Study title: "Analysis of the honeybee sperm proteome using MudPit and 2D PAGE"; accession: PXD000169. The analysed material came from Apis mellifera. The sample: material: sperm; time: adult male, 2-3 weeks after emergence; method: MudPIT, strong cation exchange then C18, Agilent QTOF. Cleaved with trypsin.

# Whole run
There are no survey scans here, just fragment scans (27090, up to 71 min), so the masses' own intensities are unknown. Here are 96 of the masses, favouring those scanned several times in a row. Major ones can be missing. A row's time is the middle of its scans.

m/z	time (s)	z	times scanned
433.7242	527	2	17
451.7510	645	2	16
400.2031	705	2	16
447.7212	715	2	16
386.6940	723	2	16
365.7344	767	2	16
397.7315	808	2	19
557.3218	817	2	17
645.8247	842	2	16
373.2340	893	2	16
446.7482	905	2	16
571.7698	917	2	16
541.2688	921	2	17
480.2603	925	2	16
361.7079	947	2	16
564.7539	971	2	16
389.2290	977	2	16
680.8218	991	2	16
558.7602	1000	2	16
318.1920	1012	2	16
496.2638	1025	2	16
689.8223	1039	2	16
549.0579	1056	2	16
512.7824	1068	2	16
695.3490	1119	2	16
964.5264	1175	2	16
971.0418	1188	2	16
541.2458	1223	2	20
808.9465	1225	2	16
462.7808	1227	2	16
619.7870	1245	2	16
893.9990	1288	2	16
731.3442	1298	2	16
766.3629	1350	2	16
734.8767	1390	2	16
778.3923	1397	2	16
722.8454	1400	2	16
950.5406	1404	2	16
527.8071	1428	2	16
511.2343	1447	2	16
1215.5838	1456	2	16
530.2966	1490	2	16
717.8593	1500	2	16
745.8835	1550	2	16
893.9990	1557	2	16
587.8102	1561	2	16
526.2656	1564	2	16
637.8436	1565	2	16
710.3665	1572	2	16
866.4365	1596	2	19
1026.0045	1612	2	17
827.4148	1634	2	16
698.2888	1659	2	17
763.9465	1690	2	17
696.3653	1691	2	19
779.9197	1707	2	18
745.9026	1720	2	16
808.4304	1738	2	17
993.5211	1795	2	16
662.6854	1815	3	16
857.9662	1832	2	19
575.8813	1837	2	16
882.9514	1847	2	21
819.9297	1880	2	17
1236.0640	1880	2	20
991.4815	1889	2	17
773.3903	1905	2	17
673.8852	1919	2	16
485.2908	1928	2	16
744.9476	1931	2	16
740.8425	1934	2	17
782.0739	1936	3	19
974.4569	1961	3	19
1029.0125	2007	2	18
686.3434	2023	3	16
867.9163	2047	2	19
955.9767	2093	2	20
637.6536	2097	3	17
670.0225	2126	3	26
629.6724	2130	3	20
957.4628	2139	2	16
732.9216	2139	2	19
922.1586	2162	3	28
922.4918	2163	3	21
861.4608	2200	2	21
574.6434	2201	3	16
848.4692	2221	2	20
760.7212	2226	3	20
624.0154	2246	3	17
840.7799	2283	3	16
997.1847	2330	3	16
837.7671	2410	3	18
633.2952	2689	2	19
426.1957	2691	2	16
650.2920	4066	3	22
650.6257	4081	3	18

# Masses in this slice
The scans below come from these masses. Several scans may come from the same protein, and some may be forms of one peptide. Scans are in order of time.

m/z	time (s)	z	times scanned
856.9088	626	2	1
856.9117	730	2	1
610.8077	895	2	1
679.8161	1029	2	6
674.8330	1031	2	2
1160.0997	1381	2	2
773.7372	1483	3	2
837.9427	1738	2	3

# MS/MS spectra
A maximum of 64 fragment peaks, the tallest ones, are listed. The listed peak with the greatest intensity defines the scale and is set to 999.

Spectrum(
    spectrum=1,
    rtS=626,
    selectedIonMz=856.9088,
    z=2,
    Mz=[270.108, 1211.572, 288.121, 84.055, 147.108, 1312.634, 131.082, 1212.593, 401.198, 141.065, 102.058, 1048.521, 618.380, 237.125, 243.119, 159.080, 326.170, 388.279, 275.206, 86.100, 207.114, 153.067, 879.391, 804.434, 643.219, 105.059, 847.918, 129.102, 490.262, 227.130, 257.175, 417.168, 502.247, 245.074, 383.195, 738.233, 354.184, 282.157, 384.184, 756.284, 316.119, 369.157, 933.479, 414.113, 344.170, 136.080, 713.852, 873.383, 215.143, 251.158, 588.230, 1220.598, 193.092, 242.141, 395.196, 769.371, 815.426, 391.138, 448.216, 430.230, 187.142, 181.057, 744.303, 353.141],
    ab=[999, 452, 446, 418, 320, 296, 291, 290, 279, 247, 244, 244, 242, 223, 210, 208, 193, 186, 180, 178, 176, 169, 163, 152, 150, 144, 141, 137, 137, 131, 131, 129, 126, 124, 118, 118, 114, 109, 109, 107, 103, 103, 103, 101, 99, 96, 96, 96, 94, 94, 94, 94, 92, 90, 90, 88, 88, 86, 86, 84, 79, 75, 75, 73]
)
Fragment matches: 147.108 is y1+ +K, 275.206 is y2+ +K, 388.279 is y3+ +L, 618.380 is y5+ +TE, 804.434 is y7+ +AD, 933.479 is y8+ +E, 1048.521 is y9+ +D, 1211.572 is y10+ +Y, 1312.634 is y11+ +T, 159.080 is b2+ +GT, 288.121 is b3+ +E, 401.198 is b4+ +L, 502.247 is b5+ +T, 129.102 is y1-H2O+, 769.371 is y13-NH3++, 141.065 is b2-H2O+, 270.108 is b3-H2O+, 383.195 is b4-H2O+, 131.082 is a2+, 847.918 is precursor-H2O++, 245.074 is DE internal, 1212.593 is y10+ isotope
Best hit: GTELTYDEADTELKK
Assignment confidence: 0.99

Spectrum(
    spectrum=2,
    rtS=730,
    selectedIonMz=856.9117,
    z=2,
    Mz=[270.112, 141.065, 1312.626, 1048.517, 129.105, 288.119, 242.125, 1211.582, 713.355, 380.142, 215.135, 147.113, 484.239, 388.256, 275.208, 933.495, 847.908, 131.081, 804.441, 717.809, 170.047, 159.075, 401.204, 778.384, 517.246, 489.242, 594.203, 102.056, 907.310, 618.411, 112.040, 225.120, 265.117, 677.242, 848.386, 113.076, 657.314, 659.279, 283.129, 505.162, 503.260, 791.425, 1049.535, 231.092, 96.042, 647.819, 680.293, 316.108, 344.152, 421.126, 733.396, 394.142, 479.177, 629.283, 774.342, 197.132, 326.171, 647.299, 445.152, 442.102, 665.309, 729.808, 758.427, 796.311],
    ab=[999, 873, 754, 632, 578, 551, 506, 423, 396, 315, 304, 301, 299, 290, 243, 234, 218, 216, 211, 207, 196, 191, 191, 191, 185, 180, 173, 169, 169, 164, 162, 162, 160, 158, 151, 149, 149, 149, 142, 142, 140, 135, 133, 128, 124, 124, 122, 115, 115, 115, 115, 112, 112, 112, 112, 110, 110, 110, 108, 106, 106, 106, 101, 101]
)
The same precursor as scan 1, but 2 min later. The peaks in common include scan 1's b4+, y1+, y2+, y7+, y8+, y9+, y10+ and y11+.
Fragment matches: 147.113 is y1+ +K, 275.208 is y2+ +K, 733.396 is y6+, 804.441 is y7+ +A, 933.495 is y8+ +E, 1048.517 is y9+ +D, 1211.582 is y10+ +Y, 1312.626 is y11+ +T, 713.355 is y12++ +L, 159.075 is b2+ +GT, 288.119 is b3+ +E, 401.204 is b4+ +L, 665.309 is b6+ +TY, 129.105 is y1-H2O+, 647.819 is y11-H2O++, 141.065 is b2-H2O+, 270.112 is b3-H2O+, 484.239 is b5-H2O+, 647.299 is b6-H2O+, 131.081 is a2+, 847.908 is precursor-H2O++, 848.386 is precursor-NH3++, 197.132 is LT-H2O internal, 215.135 is LT internal, 265.117 is TY internal, 380.142 is TYD internal, 479.177 is YDEA internal, 102.056 is imm. E, 1049.535 is y9+ isotope
Best hit: GTELTYDEADTELKK
Assignment confidence: 0.99

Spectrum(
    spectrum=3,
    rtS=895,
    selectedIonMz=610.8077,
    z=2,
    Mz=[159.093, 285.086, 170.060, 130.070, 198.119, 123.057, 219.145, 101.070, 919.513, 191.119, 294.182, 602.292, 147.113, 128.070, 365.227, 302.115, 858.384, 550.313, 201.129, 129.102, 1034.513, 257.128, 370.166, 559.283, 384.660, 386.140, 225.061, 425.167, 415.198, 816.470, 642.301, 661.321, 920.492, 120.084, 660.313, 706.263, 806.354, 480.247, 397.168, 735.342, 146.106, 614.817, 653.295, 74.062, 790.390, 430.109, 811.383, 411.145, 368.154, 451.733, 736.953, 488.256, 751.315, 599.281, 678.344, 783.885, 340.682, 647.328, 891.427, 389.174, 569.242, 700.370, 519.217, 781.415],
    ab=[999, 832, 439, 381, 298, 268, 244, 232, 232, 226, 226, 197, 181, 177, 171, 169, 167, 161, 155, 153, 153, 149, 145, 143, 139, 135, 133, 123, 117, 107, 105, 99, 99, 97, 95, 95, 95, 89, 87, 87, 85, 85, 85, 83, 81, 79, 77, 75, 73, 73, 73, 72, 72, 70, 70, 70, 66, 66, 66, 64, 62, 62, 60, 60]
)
Fragment matches: 147.113 is y1+ +K, 294.182 is y2+ +F, 365.227 is y3+ +A, 550.313 is y5+ +NA, 678.344 is y6+ +Q, 919.513 is y8+ +LQ, 1034.513 is y9+ +D, 302.115 is b2+ +WD, 415.198 is b3+ +L, 129.102 is y1-H2O+, 661.321 is y6-NH3+, 451.733 is y8-NH3++, 653.295 is b5-H2O+, 602.292 is precursor-NH3++, 257.128 is NAA internal, 101.070 is imm. Q, 120.084 is imm. F, 159.093 is imm. W
Best hit: WDLQQNAAFK
Assignment confidence: 0.99

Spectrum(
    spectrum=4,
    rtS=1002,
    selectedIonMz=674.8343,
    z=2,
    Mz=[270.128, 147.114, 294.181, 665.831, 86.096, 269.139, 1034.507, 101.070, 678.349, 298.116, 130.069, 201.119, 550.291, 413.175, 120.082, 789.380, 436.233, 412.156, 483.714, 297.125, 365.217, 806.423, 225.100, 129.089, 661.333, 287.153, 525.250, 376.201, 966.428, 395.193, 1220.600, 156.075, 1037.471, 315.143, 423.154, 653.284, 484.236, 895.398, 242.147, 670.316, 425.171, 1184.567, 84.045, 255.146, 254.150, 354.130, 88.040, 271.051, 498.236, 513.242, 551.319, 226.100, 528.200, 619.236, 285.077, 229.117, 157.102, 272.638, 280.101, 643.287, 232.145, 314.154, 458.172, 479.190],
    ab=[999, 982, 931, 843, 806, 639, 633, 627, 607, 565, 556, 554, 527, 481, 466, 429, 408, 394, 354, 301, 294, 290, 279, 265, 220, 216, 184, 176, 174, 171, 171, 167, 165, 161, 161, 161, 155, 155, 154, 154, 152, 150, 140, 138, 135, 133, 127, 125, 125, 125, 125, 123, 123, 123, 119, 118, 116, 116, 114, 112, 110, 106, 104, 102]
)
Compared with scan 3, the neutral mass is about 128.05 Da heavier. Shared peaks include scan 3's y1+, y2+, y3+, y6+ and y9+.
Fragment matches: 147.114 is y1+ +K, 294.181 is y2+ +F, 365.217 is y3+ +A, 550.291 is y5+ +NA, 678.349 is y6+ +Q, 806.423 is y7+ +Q, 1034.507 is y9+ +DL, 1220.600 is y10+ +W, 315.143 is b2+ +QW, 661.333 is y6-NH3+, 789.380 is y7-NH3+, 395.193 is y7-NH3++, 297.125 is b2-H2O+, 298.116 is b2-NH3+, 412.156 is b3-H2O+, 525.250 is b4-H2O+, 653.284 is b5-H2O+, 895.398 is b7-H2O+, 966.428 is b8-H2O+, 1037.471 is b9-H2O+, 1184.567 is b10-H2O+, 101.070 is a1+, 287.153 is a2+, 665.831 is precursor-H2O++, 201.119 is DL-CO internal, 229.117 is DL internal, 242.147 is LQ internal, 84.045 is imm. Q-NH3, 86.096 is imm. L/I, 88.040 is imm. D, 120.082 is imm. F
Best hit: QWDLQQNAAFK
Assignment confidence: 0.99

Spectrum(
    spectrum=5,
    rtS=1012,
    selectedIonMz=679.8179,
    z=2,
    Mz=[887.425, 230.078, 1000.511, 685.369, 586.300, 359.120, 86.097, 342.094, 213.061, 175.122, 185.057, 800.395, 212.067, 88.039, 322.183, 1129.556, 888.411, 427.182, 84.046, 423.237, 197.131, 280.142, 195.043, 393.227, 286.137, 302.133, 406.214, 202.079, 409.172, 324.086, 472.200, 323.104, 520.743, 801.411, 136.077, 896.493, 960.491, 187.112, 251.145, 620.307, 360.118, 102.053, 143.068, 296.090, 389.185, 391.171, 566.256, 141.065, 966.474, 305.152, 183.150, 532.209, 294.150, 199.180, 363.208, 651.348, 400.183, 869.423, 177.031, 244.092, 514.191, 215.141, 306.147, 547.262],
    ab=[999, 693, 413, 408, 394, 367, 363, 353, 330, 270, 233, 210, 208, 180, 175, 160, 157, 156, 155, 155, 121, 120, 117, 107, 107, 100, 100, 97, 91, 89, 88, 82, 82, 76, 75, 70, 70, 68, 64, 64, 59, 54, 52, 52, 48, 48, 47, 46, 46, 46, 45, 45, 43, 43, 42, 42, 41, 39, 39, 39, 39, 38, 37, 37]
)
Fragment matches: 175.122 is y1+ +R, 423.237 is y3+ +TF, 586.300 is y4+ +Y, 685.369 is y5+ +V, 800.395 is y6+ +D, 887.425 is y7+ +S, 1000.511 is y8+ +L, 1129.556 is y9+ +E, 230.078 is b2+ +DN, 359.120 is b3+ +E, 472.200 is b4+ +L, 406.214 is y3-NH3+, 869.423 is y7-H2O+, 212.067 is b2-H2O+, 342.094 is b3-NH3+, 88.039 is a1+, 244.092 is NE internal, 302.133 is SDV internal, 84.046 is imm. E-H2O, 86.097 is imm. L/I, 102.053 is imm. E, 136.077 is imm. Y, 360.118 is b3+ isotope, 801.411 is y6+ isotope
Best hit: DNELSDVYTFR
Assignment confidence: 0.99

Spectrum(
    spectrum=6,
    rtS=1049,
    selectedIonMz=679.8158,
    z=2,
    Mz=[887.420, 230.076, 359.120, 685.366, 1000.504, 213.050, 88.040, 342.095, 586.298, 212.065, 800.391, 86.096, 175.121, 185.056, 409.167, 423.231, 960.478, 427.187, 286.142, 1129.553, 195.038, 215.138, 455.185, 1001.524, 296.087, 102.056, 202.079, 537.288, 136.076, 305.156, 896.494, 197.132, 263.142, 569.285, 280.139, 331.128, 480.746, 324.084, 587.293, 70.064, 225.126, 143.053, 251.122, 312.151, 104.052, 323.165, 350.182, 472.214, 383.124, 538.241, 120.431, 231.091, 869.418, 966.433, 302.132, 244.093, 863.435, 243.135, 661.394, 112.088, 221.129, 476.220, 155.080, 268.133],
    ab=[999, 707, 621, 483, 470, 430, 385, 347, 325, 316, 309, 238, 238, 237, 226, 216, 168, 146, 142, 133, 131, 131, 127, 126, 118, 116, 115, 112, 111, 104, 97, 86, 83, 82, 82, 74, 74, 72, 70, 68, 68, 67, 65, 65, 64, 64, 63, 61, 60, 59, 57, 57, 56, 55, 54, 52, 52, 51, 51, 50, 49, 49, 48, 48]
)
The same precursor as scan 5. The peaks in common include that scan's y1+, y3+, y4+, y5+, y6+, y7+, y8+ and y9+.
Fragment matches: 175.121 is y1+ +R, 423.231 is y3+ +TF, 586.298 is y4+ +Y, 685.366 is y5+ +V, 800.391 is y6+ +D, 887.420 is y7+ +S, 1000.504 is y8+ +L, 1129.553 is y9+ +E, 230.076 is b2+ +DN, 359.120 is b3+ +E, 305.156 is y2-NH3+, 869.418 is y7-H2O+, 212.065 is b2-H2O+, 213.050 is b2-NH3+, 342.095 is b3-NH3+, 455.185 is b4-NH3+, 88.040 is a1+, 202.079 is a2+, 331.128 is a3+, 215.138 is EL-CO internal, 225.126 is EL-H2O internal, 243.135 is EL internal, 244.093 is NE internal, 263.142 is VY internal, 302.132 is SDV internal, 86.096 is imm. L/I, 102.056 is imm. E, 112.088 is imm. R-NH3, 136.076 is imm. Y, 587.293 is y4+ isotope, 1001.524 is y8+ isotope
Best hit: DNELSDVYTFR
Assignment confidence: 0.99

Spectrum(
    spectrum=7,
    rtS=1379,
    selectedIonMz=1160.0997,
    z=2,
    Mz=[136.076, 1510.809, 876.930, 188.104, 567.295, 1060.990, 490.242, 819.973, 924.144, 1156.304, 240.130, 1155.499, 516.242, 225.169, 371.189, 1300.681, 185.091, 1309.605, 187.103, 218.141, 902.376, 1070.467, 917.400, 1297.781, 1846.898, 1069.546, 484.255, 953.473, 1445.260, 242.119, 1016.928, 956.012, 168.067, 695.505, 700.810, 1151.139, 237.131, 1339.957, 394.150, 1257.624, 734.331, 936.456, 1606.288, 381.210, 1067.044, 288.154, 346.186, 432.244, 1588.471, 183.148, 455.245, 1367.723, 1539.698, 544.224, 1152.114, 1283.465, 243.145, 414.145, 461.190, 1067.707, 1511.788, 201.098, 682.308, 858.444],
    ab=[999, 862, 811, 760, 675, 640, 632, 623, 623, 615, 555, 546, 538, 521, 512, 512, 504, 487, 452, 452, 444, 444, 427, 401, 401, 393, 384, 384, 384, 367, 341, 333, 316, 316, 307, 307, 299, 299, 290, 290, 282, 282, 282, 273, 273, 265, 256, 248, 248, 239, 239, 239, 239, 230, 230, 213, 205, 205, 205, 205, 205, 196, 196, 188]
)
Fragment matches: 381.210 is y3+ +YAK, 567.295 is y4+ +W, 682.308 is y5+ +D, 953.473 is y8+ +SLA, 1300.681 is y11+ +PHI, 1510.809 is y13+ +PL, 819.973 is y14++ +K, 1067.044 is y18++, 187.103 is b2+ +SV, 288.154 is b3+ +T, 876.930 is b16++, 936.456 is y8-NH3+, 371.189 is b4-H2O+, 1151.139 is precursor-H2O++, 136.076 is imm. Y, 1511.788 is y13+ isotope
Best hit: SVTTYEKPLPHISLADWYAK
Assignment confidence: 0.90

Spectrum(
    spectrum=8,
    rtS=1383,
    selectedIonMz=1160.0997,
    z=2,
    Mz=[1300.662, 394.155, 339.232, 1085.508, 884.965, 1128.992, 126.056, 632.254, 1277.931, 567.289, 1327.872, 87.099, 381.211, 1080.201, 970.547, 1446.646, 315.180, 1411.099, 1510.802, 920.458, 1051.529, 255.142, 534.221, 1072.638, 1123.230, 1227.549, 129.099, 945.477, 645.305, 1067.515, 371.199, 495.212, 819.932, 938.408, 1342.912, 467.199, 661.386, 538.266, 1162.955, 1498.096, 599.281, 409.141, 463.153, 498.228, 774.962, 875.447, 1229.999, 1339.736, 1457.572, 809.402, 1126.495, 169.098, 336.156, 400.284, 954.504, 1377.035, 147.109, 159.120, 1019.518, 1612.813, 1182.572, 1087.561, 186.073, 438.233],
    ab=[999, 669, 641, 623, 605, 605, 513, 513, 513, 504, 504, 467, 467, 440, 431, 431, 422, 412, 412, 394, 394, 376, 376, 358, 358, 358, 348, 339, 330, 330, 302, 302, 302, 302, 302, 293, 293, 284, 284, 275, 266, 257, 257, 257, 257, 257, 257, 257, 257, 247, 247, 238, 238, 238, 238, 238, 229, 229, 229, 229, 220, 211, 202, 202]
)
The same precursor as scan 7 and at about the same time. Recurring here: scan 7's y3+, y4+, y11+ and y13+.
Fragment matches: 147.109 is y1+ +K, 381.211 is y3+ +YA, 567.289 is y4+ +W, 1300.662 is y11+, 1510.802 is y13+ +PL, 809.402 is b7+, 1019.518 is b9+ +PL, 1051.529 is b18++, 129.099 is y1-H2O+, 169.098 is b2-H2O+, 339.232 is KPL internal, 394.155 is TYE internal, 495.212 is TTYE internal
Best hit: SVTTYEKPLPHISLADWYAK
Assignment confidence: 0.90

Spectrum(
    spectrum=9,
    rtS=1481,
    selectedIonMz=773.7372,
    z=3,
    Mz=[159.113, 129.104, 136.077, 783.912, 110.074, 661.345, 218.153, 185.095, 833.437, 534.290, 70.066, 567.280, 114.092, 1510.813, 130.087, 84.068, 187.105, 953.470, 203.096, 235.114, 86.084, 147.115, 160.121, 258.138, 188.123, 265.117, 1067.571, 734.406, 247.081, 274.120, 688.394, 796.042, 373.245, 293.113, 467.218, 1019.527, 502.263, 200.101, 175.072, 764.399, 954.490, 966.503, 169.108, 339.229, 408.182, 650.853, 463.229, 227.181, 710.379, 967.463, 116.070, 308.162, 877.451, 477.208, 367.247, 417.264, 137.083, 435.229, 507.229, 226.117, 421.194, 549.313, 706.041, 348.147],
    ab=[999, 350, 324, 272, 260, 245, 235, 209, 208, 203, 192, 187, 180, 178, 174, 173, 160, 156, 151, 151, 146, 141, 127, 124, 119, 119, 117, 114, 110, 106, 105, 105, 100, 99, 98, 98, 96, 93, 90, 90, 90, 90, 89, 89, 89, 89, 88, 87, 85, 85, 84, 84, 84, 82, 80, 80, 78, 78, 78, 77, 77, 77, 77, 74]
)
Same neutral mass as scan 7, in a different charge state, but 2 min later. Recurring here: scan 7's b2+, y4+, y8+ and y13+.
Fragment matches: 147.115 is y1+ +K, 218.153 is y2+ +A, 567.280 is y4+ +WY, 953.470 is y8+, 650.853 is y11++ +PHI, 1510.813 is y13+ +PL, 187.105 is b2+ +SV, 1019.527 is b9+, 783.912 is b14++, 129.104 is y1-H2O+, 130.087 is y1-NH3+, 159.113 is a2+, 435.229 is PHIS internal, 70.066 is imm. P, 110.074 is imm. H, 136.077 is imm. Y, 137.083 is imm. Y isotope
Best hit: SVTTYEKPLPHISLADWYAK
Assignment confidence: 0.90

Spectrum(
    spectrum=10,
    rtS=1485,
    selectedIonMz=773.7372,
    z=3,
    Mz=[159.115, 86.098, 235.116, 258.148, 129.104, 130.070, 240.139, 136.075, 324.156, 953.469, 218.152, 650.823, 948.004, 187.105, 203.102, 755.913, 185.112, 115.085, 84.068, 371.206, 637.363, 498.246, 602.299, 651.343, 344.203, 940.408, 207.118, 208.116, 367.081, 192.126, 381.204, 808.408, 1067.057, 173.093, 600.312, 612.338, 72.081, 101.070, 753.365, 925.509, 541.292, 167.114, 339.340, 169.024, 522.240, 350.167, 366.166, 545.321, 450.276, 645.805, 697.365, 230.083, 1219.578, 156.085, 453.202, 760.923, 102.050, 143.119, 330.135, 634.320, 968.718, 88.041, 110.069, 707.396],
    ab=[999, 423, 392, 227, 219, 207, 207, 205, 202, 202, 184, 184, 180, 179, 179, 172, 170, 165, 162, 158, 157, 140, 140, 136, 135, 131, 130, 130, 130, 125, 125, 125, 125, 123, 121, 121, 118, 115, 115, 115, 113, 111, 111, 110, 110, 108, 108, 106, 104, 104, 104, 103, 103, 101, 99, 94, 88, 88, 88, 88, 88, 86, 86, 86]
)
The same precursor as scan 9 and at about the same time. The peaks in common include that scan's b2+, y2+ and y8+.
Fragment matches: 218.152 is y2+ +AK, 381.204 is y3+ +Y, 753.365 is y6+ +ADW, 953.469 is y8+ +SL, 602.299 is y10++ +HI, 650.823 is y11++ +P, 707.396 is y12++ +L, 755.913 is y13++ +P, 1067.057 is y18++, 187.105 is b2+ +SV, 129.104 is y1-H2O+, 371.206 is b4-H2O+, 159.115 is a2+, 366.166 is TTY internal, 72.081 is imm. V, 86.098 is imm. L/I, 88.041 is imm. D, 110.069 is imm. H, 136.075 is imm. Y
Best hit: SVTTYEKPLPHISLADWYAK
Assignment confidence: 0.90

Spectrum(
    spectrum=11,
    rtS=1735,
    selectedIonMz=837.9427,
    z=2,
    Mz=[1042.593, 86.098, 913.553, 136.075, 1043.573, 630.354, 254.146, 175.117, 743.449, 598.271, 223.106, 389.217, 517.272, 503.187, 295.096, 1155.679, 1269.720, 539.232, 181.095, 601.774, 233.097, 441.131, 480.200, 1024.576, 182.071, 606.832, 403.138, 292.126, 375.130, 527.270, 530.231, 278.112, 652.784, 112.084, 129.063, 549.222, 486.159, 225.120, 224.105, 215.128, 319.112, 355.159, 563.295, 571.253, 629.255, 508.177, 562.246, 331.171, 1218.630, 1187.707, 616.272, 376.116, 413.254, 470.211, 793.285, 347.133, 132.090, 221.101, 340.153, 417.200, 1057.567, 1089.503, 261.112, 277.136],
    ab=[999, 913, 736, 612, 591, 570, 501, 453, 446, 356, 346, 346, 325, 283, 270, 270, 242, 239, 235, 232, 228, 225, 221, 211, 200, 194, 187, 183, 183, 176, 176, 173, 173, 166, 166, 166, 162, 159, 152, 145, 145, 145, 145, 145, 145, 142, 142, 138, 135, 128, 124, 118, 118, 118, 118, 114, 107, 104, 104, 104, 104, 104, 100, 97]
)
Fragment matches: 175.117 is y1+ +R, 389.217 is y3+ +VD, 517.272 is y4+ +Q, 630.354 is y5+ +L, 743.449 is y6+ +L, 913.553 is y8+ +GL, 1042.593 is y9+ +E, 1155.679 is y10+ +L, 1269.720 is y11+ +N, 129.063 is b2+ +GA, 292.126 is b3+ +Y, 1024.576 is y9-H2O+, 503.187 is b5-NH3+, 616.272 is b6-NH3+, 278.112 is YN internal, 86.098 is imm. L/I, 112.084 is imm. R-NH3, 136.075 is imm. Y
Best hit: GAYNNLEGLLLQVDR
Assignment confidence: 0.99

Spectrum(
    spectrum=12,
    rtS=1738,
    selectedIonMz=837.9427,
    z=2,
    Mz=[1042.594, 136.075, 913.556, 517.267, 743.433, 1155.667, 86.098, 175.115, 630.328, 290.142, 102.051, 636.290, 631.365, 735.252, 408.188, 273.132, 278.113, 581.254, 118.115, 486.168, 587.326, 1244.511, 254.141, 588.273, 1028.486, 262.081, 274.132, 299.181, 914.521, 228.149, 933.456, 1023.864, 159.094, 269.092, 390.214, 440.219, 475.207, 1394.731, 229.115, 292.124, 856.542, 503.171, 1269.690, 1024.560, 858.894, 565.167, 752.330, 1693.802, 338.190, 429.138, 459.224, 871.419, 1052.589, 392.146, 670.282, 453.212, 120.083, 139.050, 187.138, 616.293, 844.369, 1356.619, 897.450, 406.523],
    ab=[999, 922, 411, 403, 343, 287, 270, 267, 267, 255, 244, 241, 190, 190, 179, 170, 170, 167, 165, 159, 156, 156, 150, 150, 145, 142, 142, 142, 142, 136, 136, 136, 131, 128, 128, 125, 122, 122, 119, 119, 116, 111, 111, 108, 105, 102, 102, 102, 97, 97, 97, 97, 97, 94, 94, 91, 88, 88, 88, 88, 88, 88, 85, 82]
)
Same precursor as scan 11 and at about the same time. The peaks in common include scan 11's b3+, y1+, y4+, y6+, y8+, y9+ and y10+.
Fragment matches: 175.115 is y1+ +R, 290.142 is y2+ +D, 517.267 is y4+ +QV, 630.328 is y5+ +L, 743.433 is y6+ +L, 856.542 is y7+ +L, 913.556 is y8+ +G, 1042.594 is y9+ +E, 1155.667 is y10+ +L, 1269.690 is y11+ +N, 292.124 is b3+ +GAY, 1024.560 is y9-H2O+, 503.171 is b5-NH3+, 616.293 is b6-NH3+, 1028.486 is b10-NH3+, 278.113 is YN internal, 392.146 is YNN internal, 86.098 is imm. L/I, 102.051 is imm. E, 136.075 is imm. Y
Best hit: GAYNNLEGLLLQVDR
Assignment confidence: 0.99

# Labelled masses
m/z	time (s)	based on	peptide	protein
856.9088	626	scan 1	GTELTYDEADTELKK	Tektin (A0A7M7G0F1)
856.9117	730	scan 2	GTELTYDEADTELKK	Tektin (A0A7M7G0F1)
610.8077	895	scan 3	WDLQQNAAFK	Tektin (A0A7M7G0F1)
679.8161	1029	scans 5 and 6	DNELSDVYTFR	Tektin (A0A7M7G0F1)
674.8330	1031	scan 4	QWDLQQNAAFK	Tektin (A0A7M7G0F1)
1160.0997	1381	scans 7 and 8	SVTTYEKPLPHISLADWYAK	Tektin (A0A7M7G0F1)
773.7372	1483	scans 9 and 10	SVTTYEKPLPHISLADWYAK	Tektin (A0A7M7G0F1)
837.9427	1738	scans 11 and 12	GAYNNLEGLLLQVDR	Tektin (A0A7M7G0F1)

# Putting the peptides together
- Scans 1, 2, 3, 4, 5, 6, 7, 8, 9, 10, 11 and 12: 6 peptides of Tektin (727267, A0A7M7G0F1). These scans cover residues 4-34, 128-142, 233-243 and 364-378 of its 429 residues.